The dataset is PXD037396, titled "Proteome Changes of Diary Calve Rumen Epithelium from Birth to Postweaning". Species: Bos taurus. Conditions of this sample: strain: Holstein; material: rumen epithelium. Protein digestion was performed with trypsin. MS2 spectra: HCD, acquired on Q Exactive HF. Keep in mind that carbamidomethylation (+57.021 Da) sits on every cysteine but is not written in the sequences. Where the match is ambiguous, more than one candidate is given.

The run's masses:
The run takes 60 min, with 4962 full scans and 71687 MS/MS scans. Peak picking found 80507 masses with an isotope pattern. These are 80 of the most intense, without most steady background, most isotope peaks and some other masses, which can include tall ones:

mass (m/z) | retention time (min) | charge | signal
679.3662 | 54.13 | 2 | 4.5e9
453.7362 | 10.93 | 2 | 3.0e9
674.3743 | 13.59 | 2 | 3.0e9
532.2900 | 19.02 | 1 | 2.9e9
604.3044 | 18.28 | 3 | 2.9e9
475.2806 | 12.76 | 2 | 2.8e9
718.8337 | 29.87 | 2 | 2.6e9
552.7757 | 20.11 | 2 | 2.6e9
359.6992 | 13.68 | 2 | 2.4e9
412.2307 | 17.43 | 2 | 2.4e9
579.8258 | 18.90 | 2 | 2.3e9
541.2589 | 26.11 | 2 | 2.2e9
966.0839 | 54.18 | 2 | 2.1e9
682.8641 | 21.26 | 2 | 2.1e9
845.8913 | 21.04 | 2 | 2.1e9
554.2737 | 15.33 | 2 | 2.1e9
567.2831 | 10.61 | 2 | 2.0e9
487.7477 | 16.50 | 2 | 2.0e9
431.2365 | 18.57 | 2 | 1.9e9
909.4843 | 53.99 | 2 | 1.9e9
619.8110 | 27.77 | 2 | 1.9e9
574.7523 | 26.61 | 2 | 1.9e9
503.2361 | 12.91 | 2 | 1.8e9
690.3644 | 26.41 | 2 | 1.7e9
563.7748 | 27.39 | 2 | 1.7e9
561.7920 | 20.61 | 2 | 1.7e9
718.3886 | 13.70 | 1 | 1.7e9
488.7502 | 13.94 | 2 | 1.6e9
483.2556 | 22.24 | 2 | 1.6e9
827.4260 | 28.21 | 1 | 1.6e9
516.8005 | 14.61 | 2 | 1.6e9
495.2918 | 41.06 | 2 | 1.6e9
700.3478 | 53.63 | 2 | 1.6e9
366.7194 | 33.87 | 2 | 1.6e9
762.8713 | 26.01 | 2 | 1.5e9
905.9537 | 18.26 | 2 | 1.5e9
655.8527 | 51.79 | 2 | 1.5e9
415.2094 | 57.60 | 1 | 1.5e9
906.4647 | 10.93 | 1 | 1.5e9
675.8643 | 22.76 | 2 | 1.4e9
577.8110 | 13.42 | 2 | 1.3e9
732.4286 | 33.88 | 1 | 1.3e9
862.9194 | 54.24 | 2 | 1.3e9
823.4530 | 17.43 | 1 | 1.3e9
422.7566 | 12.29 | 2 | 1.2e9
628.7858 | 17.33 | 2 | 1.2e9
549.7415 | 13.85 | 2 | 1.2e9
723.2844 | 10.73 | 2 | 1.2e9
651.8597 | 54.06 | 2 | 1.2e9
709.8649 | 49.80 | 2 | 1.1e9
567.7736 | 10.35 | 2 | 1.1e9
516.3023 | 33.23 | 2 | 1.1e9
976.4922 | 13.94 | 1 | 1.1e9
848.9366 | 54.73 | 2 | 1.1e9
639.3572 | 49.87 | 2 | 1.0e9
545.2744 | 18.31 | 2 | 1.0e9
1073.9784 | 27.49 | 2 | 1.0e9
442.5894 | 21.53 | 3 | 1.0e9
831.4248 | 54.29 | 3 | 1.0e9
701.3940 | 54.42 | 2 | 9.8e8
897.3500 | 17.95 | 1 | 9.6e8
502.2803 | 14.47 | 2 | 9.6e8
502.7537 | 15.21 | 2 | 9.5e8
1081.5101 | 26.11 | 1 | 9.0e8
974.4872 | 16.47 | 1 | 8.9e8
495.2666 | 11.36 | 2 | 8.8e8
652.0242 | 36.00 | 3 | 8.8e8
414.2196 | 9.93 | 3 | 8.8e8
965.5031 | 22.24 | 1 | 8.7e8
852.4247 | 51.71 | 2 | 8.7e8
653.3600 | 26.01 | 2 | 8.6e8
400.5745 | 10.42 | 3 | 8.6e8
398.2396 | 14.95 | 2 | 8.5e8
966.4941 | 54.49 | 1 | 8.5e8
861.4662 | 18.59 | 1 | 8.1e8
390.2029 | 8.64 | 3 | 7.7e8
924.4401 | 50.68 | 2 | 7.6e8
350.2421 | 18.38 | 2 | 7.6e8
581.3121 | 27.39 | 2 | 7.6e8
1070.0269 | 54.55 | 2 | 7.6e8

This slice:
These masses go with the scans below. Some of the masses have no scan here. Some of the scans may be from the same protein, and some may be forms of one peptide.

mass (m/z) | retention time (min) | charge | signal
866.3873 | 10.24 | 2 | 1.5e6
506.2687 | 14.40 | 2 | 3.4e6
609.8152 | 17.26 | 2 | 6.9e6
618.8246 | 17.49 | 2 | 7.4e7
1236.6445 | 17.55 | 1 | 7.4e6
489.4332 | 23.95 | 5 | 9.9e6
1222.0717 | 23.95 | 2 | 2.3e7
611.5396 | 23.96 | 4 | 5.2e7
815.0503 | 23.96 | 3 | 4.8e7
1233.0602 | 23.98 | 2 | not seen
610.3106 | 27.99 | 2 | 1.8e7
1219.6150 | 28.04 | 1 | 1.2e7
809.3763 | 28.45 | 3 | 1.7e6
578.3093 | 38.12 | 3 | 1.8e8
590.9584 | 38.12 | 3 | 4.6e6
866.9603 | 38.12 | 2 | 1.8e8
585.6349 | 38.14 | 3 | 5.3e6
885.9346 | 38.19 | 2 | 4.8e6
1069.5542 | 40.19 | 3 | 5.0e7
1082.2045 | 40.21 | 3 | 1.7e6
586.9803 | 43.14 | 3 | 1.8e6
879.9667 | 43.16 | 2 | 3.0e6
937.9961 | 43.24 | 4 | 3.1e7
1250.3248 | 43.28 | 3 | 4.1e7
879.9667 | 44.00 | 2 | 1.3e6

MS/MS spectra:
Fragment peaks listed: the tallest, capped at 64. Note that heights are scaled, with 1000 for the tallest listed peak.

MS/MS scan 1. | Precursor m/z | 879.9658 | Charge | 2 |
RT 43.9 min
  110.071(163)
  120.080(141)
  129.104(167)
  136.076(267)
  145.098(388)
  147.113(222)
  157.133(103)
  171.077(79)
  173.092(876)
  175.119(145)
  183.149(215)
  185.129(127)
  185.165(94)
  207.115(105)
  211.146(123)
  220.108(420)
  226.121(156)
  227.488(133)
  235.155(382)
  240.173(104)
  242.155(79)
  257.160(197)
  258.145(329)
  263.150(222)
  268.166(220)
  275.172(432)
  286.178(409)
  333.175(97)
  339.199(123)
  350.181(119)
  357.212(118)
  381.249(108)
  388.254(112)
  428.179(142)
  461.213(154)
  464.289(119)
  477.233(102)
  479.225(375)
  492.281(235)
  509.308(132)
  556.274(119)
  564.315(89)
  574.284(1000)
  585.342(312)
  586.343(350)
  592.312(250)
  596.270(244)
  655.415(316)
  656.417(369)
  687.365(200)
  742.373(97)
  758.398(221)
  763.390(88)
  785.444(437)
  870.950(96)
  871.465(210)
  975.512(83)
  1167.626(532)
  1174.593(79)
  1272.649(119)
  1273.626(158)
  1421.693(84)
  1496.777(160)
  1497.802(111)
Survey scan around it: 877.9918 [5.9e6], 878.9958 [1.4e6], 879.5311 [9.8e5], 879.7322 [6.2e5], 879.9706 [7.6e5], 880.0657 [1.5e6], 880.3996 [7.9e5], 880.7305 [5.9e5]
Fragment ions: y1 at 147.113 | y3 at 333.175 | y7 at 785.444 | y11 at 1167.626 | y14 at 1496.777 | b2 at 263.150 | b3 at 350.181 | b4 at 479.225 | b5 at 592.312 | y1-H2O at 129.104 | y2-H2O at 258.145 | b4-H2O at 461.213 | a2 at 235.155 | a5 at 564.315 | precursor-H2O(2+) at 870.950 | precursor-NH3(2+) at 871.465 | internal-LPG at 268.166 | H immonium at 110.071
Best hit: (+26)-VHSELPGEVPLELGEK 40%

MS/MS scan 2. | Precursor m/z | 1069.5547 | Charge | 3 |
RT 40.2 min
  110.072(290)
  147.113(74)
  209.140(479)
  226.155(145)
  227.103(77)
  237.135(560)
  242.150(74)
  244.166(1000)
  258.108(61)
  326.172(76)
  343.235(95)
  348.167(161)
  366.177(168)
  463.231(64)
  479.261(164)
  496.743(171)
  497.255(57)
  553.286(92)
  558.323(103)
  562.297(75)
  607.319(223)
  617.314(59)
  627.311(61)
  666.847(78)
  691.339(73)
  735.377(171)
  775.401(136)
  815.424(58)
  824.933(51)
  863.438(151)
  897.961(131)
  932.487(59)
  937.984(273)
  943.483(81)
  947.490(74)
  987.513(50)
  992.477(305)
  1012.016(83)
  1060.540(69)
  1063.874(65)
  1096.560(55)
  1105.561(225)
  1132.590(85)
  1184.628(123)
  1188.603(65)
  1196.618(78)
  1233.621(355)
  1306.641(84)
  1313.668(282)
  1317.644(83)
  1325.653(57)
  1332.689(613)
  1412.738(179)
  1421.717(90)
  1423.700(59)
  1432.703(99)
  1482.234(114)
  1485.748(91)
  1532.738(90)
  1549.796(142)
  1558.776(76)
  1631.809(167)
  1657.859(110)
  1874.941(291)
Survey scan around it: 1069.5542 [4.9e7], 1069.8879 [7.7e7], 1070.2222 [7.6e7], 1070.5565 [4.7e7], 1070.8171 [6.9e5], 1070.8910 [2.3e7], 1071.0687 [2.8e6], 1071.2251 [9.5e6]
Fragment ions: y1 at 147.113 | y2 at 244.166 | y3 at 343.235 | y5 at 558.323 | y7 at 815.424 | y8 at 943.483 | y10 at 1184.628 | y11 at 1313.668 | y12 at 1412.738 | y13 at 1549.796 | y13(2+) at 775.401 | y14(2+) at 824.933 | y16 at 1874.941 | y16(2+) at 937.984 | y17(2+) at 987.513 | y25(2+) at 1485.748 | b2 at 237.135 | b3 at 366.177 | b4 at 479.261 | b5 at 607.319 | b6 at 735.377 | b7 at 863.438 | b8 at 992.477 | b8(2+) at 496.743 | b9 at 1105.561 | b9(2+) at 553.286 | b10 at 1233.621 | b10(2+) at 617.314 | b11 at 1332.689 | b11(2+) at 666.847 | b13 at 1558.776 | b14 at 1657.859 | b15(2+) at 897.961 | b16(2+) at 947.490 | b17(2+) at 1012.016 | b19(2+) at 1132.590 | b20(2+) at 1196.618 | b24(2+) at 1432.703 | b25(2+) at 1482.234 | y2-H2O at 226.155 | b3-H2O at 348.167 | b24-H2O(2+) at 1423.700 | a2 at 209.140 | precursor-NH3(3+) at 1063.874 | internal-PE at 227.103 | internal-LQ at 242.150 | internal-QE at 258.108 | internal-VPE at 326.172 | internal-PEVH at 463.231 | internal-PEVHV at 562.297 | internal-PEVHVE at 691.339 | H immonium at 110.072
Best hit: HVELQQQELQVPEVHVELQQQESQVPK 99%

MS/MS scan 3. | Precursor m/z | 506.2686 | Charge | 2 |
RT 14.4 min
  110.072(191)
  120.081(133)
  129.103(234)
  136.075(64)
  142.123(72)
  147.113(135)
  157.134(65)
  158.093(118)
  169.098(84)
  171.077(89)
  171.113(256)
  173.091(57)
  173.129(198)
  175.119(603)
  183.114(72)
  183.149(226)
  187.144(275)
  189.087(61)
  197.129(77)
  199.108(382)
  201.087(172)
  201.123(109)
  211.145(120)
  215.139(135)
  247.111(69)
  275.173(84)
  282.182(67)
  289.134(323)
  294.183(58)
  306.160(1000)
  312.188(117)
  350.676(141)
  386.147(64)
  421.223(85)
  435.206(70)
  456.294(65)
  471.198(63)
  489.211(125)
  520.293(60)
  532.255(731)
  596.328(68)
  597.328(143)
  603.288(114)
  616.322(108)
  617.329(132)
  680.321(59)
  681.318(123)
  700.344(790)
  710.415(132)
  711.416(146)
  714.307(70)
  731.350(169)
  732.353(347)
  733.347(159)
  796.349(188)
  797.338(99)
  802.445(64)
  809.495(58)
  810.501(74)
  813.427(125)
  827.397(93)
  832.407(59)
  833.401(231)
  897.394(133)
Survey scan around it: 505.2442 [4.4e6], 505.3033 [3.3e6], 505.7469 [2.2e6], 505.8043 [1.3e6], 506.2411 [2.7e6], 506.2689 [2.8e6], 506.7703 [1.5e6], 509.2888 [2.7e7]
Fragment ions: y1 at 147.113 | y2 at 275.173 | y3 at 435.206 | y4 at 532.255 | y5 at 603.288 | y6 at 700.344 | y6(2+) at 350.676 | y7 at 813.427 | b2 at 199.108 | b3 at 312.188 | y1-H2O at 129.103 | b3-H2O at 294.183 | a2 at 171.113 | internal-LPA at 282.182 | internal-PCQ at 386.147
Best hit: TPLPAPCQK 99%

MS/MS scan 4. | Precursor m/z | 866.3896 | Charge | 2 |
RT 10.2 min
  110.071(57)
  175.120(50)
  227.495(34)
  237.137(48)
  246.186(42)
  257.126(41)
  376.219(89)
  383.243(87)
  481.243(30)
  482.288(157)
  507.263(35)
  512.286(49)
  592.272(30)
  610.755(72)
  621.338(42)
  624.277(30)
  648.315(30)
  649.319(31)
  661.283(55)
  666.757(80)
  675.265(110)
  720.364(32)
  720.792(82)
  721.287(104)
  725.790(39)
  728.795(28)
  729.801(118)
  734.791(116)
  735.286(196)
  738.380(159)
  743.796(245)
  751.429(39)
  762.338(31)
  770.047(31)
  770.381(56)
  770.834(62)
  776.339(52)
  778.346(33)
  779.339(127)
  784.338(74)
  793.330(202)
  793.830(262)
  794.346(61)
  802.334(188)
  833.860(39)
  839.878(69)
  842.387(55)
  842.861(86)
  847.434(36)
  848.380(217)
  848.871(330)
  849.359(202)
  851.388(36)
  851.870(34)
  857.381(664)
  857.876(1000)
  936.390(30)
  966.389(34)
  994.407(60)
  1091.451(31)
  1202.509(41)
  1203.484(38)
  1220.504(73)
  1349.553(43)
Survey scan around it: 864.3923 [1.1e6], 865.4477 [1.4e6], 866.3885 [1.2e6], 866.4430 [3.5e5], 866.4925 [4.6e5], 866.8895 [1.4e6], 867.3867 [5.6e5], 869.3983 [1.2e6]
Fragment ions: none
Best hit: none found

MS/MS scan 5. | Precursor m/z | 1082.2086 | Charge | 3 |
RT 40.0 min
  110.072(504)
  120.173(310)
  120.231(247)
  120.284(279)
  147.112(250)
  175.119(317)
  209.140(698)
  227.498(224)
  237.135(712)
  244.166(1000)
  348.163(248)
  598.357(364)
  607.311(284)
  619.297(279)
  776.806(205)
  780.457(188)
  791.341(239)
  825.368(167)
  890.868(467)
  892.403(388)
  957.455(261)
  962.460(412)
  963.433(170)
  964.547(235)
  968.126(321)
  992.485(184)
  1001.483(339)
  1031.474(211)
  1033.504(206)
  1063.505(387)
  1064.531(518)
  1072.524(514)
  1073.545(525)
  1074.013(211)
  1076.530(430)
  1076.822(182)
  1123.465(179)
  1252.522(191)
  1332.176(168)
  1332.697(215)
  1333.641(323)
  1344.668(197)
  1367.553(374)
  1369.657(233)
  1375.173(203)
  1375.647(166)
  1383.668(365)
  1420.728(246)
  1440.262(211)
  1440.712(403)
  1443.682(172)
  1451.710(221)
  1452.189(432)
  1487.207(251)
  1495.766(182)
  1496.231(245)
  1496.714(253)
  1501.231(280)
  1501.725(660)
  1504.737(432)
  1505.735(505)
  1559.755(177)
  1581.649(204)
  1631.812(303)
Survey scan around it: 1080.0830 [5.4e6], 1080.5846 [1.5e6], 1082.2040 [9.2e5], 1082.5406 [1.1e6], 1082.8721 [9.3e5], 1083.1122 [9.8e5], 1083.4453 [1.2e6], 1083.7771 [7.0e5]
Fragment ions: none
Best hit: no confident match

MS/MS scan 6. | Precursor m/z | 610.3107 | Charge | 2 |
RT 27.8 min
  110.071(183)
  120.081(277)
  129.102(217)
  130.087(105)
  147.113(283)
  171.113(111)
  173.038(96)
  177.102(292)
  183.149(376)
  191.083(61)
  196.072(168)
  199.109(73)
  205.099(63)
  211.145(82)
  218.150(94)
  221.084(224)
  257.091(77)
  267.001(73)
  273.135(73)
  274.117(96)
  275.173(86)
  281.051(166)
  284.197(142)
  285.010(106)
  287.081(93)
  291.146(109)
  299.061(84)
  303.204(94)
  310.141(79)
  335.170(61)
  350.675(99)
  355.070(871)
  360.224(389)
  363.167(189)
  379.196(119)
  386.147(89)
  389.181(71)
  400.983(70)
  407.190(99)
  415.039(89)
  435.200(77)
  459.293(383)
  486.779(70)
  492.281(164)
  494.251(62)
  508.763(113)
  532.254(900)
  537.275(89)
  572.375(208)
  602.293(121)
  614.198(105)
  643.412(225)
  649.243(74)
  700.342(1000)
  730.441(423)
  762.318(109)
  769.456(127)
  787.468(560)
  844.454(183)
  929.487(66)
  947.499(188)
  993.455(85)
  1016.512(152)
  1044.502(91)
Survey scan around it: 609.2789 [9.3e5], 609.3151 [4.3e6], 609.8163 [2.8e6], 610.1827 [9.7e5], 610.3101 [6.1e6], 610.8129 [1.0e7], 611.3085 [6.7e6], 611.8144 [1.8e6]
Relative to scan 3, this peptide measures about 208.08 Da heavier. Recurring here: scan 3's y1, y2, y3, y4, y6 and y6(2+). Moved by the same mass: that scan's b2 to 407.190 (b4 here).
Fragment ions: y1 at 147.113 | y2 at 275.173 | y3 at 435.200 | y4 at 532.254 | y6 at 700.342 | y6(2+) at 350.675 | b3 at 310.141 | b4 at 407.190 | y1-H2O at 129.102 | y1-NH3 at 130.087 | b2-H2O at 191.083 | b4-H2O at 389.181 | a4 at 379.196 | internal-PCQ at 386.147
Best hit: (pyro)-QPTPLPAPCQK 99%

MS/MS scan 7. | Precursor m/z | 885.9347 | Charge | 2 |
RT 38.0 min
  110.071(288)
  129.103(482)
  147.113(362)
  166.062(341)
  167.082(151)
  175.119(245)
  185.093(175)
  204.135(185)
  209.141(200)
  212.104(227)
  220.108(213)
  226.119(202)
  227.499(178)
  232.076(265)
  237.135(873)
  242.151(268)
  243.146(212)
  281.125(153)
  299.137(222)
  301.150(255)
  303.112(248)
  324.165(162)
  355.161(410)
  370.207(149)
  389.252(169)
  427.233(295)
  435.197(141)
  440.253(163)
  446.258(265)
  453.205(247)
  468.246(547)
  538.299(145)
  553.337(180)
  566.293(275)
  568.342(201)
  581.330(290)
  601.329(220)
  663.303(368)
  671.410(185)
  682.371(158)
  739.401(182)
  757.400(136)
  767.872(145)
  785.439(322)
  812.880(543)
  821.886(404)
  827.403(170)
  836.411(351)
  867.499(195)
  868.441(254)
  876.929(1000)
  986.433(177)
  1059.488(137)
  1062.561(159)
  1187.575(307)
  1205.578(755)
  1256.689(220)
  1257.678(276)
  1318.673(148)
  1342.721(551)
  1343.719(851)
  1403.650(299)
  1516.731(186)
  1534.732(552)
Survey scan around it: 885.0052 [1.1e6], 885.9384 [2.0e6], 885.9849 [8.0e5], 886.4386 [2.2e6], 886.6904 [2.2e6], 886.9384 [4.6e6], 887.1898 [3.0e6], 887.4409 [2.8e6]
Fragment ions: y1 at 147.113 | y4 at 446.258 | y7 at 785.439 | y11 at 1205.578 | y12 at 1318.673 | y14 at 1534.732 | y14(2+) at 767.872 | y15(2+) at 836.411 | b2 at 237.135 | b3 at 324.165 | b4 at 453.205 | b5 at 566.293 | b9 at 986.433 | b12(2+) at 663.303 | b15(2+) at 812.880 | y1-H2O at 129.103 | y8-NH3 at 867.499 | y11-H2O at 1187.575 | y14-H2O at 1516.731 | y15-H2O(2+) at 827.403 | b4-H2O at 435.197 | a2 at 209.141 | a5 at 538.299 | precursor-H2O(2+) at 876.929 | H immonium at 110.071
Best hit: VHSELPGEVPLELGEK with a calcium ion in place of two protons (+37.947 Da); the site is not settled 90%

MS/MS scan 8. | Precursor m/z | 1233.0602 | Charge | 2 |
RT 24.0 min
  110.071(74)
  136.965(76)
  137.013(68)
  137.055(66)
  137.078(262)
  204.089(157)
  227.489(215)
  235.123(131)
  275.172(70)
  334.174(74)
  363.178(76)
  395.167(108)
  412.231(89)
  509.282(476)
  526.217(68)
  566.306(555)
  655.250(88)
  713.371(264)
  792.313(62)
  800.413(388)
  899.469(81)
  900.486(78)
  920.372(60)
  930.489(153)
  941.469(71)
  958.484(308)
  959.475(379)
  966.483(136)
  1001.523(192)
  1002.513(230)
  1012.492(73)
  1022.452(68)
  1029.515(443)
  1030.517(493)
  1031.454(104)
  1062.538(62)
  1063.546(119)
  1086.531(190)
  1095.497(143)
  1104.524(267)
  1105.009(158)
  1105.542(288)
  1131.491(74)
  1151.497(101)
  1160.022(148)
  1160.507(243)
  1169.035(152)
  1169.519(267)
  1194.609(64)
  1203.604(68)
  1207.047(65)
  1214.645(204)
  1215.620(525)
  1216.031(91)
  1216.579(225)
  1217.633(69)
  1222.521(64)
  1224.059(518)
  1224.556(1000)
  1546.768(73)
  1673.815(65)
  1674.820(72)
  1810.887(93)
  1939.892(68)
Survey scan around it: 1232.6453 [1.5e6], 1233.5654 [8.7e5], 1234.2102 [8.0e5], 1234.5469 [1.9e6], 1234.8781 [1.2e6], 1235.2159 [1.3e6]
Fragment ions: y8 at 966.483 | y14 at 1673.815 | y15 at 1810.887 | y16 at 1939.892 | y18(2+) at 1104.524 | b3 at 395.167 | b4 at 526.217 | b5 at 655.250 | b6 at 792.313 | b7 at 920.372 | b17(2+) at 1031.454 | b18(2+) at 1095.497 | b19(2+) at 1160.022 | y9-NH3 at 1062.538 | b17-H2O(2+) at 1022.452 | b19-NH3(2+) at 1151.497 | precursor-H2O(2+) at 1224.059 | precursor-NH3(2+) at 1224.556 | H immonium at 110.071 | y14 isotope at 1674.820
Best hit: EQHMEHQEAEHLGLQLEQEK with a sodium ion in place of a proton (+21.982 Da) (unlocalised) 90%

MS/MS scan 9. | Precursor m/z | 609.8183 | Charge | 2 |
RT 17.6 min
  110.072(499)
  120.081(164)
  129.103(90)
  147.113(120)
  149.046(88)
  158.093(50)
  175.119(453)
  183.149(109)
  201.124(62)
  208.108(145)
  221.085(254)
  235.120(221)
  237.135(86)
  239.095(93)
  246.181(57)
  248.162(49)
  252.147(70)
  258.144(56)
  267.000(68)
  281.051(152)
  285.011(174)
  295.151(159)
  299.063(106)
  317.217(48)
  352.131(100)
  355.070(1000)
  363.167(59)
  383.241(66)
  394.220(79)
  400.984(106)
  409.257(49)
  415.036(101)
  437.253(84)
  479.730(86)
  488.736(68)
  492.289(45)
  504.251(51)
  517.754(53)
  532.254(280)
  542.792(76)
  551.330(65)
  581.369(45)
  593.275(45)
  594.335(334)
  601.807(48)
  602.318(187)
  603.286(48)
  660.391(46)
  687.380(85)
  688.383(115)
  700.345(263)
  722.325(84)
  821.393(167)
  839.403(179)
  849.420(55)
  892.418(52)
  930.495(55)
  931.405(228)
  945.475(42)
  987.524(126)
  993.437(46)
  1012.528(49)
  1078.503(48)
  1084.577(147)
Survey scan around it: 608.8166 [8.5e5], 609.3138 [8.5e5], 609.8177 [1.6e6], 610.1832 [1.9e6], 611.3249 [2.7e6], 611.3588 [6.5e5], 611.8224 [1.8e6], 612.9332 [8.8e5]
Fragment ions: y1 at 147.113 | y4 at 532.254 | y5 at 603.286 | y6 at 700.345 | b7 at 687.380 | y1-H2O at 129.103 | y2-NH3 at 258.144 | b2-H2O at 208.108
Best hit: QPT(-h2o)PLPAPCQK 35%

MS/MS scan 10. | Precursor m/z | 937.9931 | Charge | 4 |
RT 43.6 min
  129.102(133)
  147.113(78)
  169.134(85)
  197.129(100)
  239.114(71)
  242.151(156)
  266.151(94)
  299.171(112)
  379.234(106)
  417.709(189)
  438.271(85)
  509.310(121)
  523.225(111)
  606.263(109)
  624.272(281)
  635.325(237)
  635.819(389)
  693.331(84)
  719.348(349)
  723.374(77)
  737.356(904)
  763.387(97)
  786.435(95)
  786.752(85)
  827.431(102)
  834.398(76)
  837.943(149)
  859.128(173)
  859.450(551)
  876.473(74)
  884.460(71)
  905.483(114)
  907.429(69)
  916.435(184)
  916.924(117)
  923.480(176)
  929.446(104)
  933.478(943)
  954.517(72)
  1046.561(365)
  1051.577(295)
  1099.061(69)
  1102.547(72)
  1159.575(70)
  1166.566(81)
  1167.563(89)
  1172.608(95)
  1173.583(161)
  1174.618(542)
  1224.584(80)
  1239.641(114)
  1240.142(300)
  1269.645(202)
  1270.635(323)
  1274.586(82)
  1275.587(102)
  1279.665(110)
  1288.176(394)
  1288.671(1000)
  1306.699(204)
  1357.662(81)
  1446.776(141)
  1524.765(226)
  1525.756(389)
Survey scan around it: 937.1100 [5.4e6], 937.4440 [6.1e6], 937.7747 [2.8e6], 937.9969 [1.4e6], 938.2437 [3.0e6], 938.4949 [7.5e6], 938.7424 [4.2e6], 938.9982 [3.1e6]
Fragment ions: y1 at 147.113 | y11 at 1269.645 | y11(2+) at 635.325 | y14 at 1524.765 | y20(2+) at 1099.061 | y23(2+) at 1239.641 | y24(2+) at 1288.176 | y24(3+) at 859.128 | b4 at 523.225 | b5 at 624.272 | b6 at 737.356 | b7 at 834.398 | b7(2+) at 417.709 | b8 at 933.478 | b9 at 1046.561 | b10 at 1174.618 | b16(2+) at 884.460 | b23(3+) at 827.431 | y1-H2O at 129.102 | y24-NH3(2+) at 1279.665 | b5-H2O at 606.263 | b6-H2O at 719.348 | a8 at 905.483 | internal-PV-CO at 169.134 | internal-PV at 197.129 | internal-HT at 239.114 | internal-IQ at 242.151 | internal-PPA at 266.151 | internal-PPAL at 379.234 | internal-PVIQ at 438.271 | y23(2+) isotope at 1240.142 | y24(2+) isotope at 1288.671 | y14 isotope at 1525.756
Best hit: (ac)-SQQHTLPVIQPPALSQESLKPASPPTNTQQEQVK 90%

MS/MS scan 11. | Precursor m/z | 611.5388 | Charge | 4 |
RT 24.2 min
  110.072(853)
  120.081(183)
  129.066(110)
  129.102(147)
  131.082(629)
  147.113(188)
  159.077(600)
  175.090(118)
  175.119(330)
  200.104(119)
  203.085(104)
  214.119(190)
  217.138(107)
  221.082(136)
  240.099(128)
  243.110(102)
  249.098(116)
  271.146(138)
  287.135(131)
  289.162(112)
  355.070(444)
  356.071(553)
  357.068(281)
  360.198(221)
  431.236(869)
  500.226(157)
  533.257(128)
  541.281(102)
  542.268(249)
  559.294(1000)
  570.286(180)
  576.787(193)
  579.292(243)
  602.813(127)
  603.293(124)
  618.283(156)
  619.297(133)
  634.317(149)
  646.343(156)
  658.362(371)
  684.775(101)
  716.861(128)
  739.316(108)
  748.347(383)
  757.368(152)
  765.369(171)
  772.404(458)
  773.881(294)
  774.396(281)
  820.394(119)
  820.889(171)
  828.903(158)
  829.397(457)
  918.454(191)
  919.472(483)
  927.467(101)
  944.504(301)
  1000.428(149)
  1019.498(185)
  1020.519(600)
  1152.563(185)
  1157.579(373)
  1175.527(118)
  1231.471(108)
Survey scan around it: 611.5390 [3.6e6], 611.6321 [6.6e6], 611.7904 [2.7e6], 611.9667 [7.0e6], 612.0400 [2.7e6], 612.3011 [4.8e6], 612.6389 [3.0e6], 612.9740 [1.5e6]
Fragment ions: y1 at 147.113 | y4 at 533.257 | y5 at 646.343 | y6 at 774.396 | y8 at 944.504 | y1-H2O at 129.102 | y6-NH3 at 757.368 | y8-NH3 at 927.467 | b2-H2O at 240.099 | b10-H2O at 1231.471 | b11-H2O(2+) at 684.775 | H immonium at 110.072
Best hit: EQHMEHQEAEHLGLQLEQEK 90%

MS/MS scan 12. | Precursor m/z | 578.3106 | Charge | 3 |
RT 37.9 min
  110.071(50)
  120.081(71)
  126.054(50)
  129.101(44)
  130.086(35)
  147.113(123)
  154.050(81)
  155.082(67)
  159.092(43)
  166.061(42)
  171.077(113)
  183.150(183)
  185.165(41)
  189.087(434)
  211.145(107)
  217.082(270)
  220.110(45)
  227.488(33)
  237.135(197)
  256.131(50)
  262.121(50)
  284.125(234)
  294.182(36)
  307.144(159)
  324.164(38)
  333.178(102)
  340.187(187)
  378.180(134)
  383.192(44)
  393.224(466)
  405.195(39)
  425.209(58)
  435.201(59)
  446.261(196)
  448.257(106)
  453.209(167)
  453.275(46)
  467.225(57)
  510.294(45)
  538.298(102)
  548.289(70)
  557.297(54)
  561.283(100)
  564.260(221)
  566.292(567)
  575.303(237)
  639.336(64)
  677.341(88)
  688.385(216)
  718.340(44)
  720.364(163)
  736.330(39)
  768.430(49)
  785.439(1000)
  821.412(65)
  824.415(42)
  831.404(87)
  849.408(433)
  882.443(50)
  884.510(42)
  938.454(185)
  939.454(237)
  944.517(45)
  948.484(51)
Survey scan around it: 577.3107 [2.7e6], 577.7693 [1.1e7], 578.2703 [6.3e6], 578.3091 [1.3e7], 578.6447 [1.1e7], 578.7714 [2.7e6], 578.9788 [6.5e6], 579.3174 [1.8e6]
Compared with scan 7, the neutral mass is about 37.94 Da lighter. The peaks in common include that scan's b2, b3, b4, b5, y1, y4 and y7. Shifted by that mass: scan 7's b9 to 948.484.
Fragment ions: y1 at 147.113 | y3 at 333.178 | y4 at 446.261 | y5 at 575.303 | y6 at 688.385 | y7 at 785.439 | y7(2+) at 393.224 | y8 at 884.510 | b2 at 237.135 | b3 at 324.164 | b4 at 453.209 | b5 at 566.292 | b7 at 720.364 | b8 at 849.408 | b8(2+) at 425.209 | b9 at 948.484 | y1-H2O at 129.101 | y1-NH3 at 130.086 | y5-H2O at 557.297 | b4-H2O at 435.201 | b5-H2O at 548.289 | b8-H2O at 831.404 | a5 at 538.298 | a8 at 821.412 | internal-PG at 155.082 | internal-LP-CO at 183.150 | internal-SE-CO at 189.087 | internal-LP at 211.145 | internal-SE at 217.082 | internal-PGE at 284.125 | internal-ELP at 340.187 | internal-PGEV at 383.192 | internal-HSEL at 467.225 | internal-PLELG at 510.294 | internal-PLELGE at 639.336 | H immonium at 110.071
Best hit: VHSELPGEVPLELGEK 99%

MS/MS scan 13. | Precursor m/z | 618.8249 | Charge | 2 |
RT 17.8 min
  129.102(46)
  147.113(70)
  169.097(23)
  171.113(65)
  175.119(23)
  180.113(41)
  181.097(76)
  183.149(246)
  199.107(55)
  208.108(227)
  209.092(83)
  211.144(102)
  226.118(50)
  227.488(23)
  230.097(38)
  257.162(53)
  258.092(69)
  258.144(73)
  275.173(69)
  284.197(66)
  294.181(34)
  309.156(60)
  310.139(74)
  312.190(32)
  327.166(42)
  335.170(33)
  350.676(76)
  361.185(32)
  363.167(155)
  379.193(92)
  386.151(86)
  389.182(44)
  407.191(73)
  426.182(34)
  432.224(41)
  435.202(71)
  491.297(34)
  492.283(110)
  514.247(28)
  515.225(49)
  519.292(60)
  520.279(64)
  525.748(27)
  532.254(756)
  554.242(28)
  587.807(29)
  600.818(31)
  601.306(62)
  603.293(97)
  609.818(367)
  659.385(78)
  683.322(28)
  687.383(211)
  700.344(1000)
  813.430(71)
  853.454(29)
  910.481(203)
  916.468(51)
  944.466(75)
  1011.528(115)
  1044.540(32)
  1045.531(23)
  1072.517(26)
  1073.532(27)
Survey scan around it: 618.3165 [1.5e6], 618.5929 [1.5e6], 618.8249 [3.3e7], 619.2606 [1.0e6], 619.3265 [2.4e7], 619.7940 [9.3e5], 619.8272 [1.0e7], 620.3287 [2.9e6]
Compared with scan 6, the neutral mass is about 17.03 Da heavier. Recurring here: that scan's y1, y2, y3, y4, y6 and y6(2+). Shifted by that mass: scan 6's b3 to 327.166.
Fragment ions: y1 at 147.113 | y2 at 275.173 | y3 at 435.202 | y4 at 532.254 | y5 at 603.293 | y6 at 700.344 | y6(2+) at 350.676 | y7 at 813.430 | y8 at 910.481 | y9 at 1011.528 | b2 at 226.118 | b3 at 327.166 | y1-H2O at 129.102 | y2-H2O at 257.162 | y2-NH3 at 258.144 | y4-H2O at 514.247 | y4-NH3 at 515.225 | y6-NH3 at 683.322 | b2-H2O at 208.108 | b2-NH3 at 209.092 | b3-H2O at 309.156 | b3-NH3 at 310.139 | b4-NH3 at 407.191 | b5-H2O at 519.292 | b5-NH3 at 520.279 | b7-H2O at 687.383 | b9-H2O at 944.466 | b10-H2O at 1072.517 | precursor-H2O(2+) at 609.818 | internal-PA at 169.097 | internal-PT-CO at 171.113 | internal-PT-H2O at 181.097 | internal-PL-CO at 183.149 | internal-PT at 199.107 | internal-PL at 211.144 | internal-PC-CO at 230.097 | internal-PC at 258.092 | internal-TPL-H2O at 294.181 | internal-TPL at 312.190 | internal-PCQ at 386.151 | internal-PAPC at 426.182 | internal-PAPCQ at 554.242
Best hit: QPTPLPAPCQK 99%

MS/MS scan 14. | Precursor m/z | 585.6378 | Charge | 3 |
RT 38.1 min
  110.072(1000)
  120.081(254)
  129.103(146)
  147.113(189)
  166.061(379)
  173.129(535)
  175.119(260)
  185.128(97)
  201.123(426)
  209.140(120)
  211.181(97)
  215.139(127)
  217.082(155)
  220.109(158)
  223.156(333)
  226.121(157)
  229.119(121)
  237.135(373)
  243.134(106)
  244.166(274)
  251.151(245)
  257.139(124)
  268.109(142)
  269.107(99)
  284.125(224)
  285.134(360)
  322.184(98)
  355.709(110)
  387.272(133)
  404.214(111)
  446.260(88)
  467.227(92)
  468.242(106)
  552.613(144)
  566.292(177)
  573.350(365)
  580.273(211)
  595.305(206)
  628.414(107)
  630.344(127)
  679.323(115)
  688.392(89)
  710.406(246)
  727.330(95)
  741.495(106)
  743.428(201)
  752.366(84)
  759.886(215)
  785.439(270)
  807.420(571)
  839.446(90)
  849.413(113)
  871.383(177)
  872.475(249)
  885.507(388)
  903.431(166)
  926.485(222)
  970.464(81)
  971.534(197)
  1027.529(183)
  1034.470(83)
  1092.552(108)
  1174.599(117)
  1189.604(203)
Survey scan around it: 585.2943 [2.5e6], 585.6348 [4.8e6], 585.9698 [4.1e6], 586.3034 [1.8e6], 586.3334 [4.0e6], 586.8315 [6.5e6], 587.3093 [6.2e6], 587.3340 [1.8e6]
Relative to scan 12, this peptide measures about 21.98 Da heavier. Shared peaks include that scan's b2, b5, y1, y4, y6 and y7. Moved by the same mass: that scan's b8 to 871.383, b9 to 970.464.
Fragment ions: y1 at 147.113 | y4 at 446.260 | y6 at 688.392 | y7 at 785.439 | y10 at 1092.552 | y11 at 1189.604 | y11(2+) at 595.305 | y14(2+) at 759.886 | y15(3+) at 552.613 | b2 at 237.135 | b5 at 566.292 | b8 at 871.383 | b9 at 970.464 | y1-H2O at 129.103 | a2 at 209.140 | internal-HSEL at 467.227 | H immonium at 110.072
Best hit: VHSELPGEVPLELGEK with a sodium ion in place of a proton (+21.982 Da) (unlocalised) 90%

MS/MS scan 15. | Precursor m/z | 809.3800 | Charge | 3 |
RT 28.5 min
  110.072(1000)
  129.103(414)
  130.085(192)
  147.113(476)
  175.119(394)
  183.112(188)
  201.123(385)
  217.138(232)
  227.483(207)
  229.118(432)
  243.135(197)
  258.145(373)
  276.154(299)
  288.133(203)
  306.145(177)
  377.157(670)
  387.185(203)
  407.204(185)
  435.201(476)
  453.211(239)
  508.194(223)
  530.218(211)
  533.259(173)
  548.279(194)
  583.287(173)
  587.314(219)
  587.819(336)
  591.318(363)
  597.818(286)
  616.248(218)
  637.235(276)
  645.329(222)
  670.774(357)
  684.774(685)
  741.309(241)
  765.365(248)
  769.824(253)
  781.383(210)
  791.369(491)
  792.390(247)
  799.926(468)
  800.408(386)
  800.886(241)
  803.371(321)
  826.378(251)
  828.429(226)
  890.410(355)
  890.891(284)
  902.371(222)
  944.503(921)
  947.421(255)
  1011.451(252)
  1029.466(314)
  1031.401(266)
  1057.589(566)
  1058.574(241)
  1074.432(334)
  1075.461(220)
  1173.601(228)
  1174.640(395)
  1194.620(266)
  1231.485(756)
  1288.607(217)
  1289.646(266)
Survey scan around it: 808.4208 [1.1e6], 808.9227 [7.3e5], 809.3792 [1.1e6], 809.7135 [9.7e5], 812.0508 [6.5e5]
Fragment ions: none
Best hit: unknown

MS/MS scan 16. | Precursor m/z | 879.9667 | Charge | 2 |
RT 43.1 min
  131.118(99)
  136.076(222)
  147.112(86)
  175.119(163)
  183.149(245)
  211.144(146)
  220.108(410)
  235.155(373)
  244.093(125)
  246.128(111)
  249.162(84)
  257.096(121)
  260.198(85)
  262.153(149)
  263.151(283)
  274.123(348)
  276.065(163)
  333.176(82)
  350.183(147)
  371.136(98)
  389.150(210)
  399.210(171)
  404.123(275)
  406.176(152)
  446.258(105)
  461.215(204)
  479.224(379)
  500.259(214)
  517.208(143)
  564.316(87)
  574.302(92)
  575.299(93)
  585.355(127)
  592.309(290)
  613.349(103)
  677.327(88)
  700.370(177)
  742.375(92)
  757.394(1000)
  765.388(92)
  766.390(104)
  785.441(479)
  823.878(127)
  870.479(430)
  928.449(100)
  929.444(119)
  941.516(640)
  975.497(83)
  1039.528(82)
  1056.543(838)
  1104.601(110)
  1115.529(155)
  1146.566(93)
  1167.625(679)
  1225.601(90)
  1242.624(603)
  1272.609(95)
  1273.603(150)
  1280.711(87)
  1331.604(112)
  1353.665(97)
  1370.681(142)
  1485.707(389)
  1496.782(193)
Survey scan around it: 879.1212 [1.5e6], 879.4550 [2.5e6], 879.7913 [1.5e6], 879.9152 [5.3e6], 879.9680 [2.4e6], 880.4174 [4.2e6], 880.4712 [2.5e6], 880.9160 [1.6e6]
Against scan 12, the neutral mass is about 26.01 Da heavier. The peaks in common include that scan's y1, y3, y4, y5 and y7. Moved by the same mass: scan 12's b2 to 263.151, b3 to 350.183, b4 to 479.224, b5 to 592.309.
Fragment ions: y1 at 147.112 | y3 at 333.176 | y4 at 446.258 | y5 at 575.299 | y7 at 785.441 | y11 at 1167.625 | y12 at 1280.711 | y14 at 1496.782 | b2 at 263.151 | b3 at 350.183 | b4 at 479.224 | b5 at 592.309 | b4-H2O at 461.215 | b5-H2O at 574.302 | a2 at 235.155 | a5 at 564.316
Best hit: (+26)-VHSELPGEVPLELGEK 85%

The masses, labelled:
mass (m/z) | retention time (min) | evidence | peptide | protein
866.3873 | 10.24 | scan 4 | unlabelled | -
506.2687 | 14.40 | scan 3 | TPLPAPCQK | IVL
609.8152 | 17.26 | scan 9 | QPT(-h2o)PLPAPCQK (only a guess) | IVL, if the peptide is right
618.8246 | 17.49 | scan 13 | QPTPLPAPCQK | IVL
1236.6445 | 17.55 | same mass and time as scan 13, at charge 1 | QPTPLPAPCQK | IVL
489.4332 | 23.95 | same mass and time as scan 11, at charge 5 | EQHMEHQEAEHLGLQLEQEK | a variant or close relative of IVL
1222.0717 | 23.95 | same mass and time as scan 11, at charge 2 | EQHMEHQEAEHLGLQLEQEK | a variant or close relative of IVL
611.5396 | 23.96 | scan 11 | EQHMEHQEAEHLGLQLEQEK | a variant or close relative of IVL
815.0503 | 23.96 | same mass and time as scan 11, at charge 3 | EQHMEHQEAEHLGLQLEQEK | a variant or close relative of IVL
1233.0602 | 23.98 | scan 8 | EQHMEHQEAEHLGLQLEQEK plus a sodium ion in place of a proton (+21.982 Da), site not determined | a variant or close relative of IVL
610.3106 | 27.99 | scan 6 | (pyro)-QPTPLPAPCQK | IVL
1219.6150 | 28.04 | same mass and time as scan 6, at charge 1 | (pyro)-QPTPLPAPCQK | IVL
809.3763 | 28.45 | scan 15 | unlabelled | -
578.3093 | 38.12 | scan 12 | VHSELPGEVPLELGEK | IVL
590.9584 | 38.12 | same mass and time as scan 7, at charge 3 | VHSELPGEVPLELGEK with a calcium ion in place of two protons (+37.947 Da); the site is not settled | IVL
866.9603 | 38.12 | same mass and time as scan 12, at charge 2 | VHSELPGEVPLELGEK | IVL
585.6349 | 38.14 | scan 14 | VHSELPGEVPLELGEK with a sodium ion in place of a proton (+21.982 Da) (unlocalised) | IVL
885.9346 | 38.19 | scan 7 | VHSELPGEVPLELGEK and a calcium ion in place of two protons (+37.947 Da), position not fixed by the fragments | IVL
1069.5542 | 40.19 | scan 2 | HVELQQQELQVPEVHVELQQQESQVPK | a variant or close relative of IVL
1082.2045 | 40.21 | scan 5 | unlabelled | -
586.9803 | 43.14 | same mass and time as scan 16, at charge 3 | (+26)-VHSELPGEVPLELGEK | IVL
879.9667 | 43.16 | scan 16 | (+26)-VHSELPGEVPLELGEK | IVL
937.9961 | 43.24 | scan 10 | (ac)-SQQHTLPVIQPPALSQESLKPASPPTNTQQEQVK | IVL
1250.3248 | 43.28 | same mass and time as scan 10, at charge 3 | (ac)-SQQHTLPVIQPPALSQESLKPASPPTNTQQEQVK | IVL
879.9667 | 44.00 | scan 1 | (+26)-VHSELPGEVPLELGEK (only a guess) | IVL, if the peptide is right

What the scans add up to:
- Scans 2, 3, 6, 7, 8, 10, 11, 12, 13, 14 and 16: 6 peptides of Involucrin (IVL, A0ABI0P6Q9) or of its close relatives. Scans 1 and 9 may belong here too.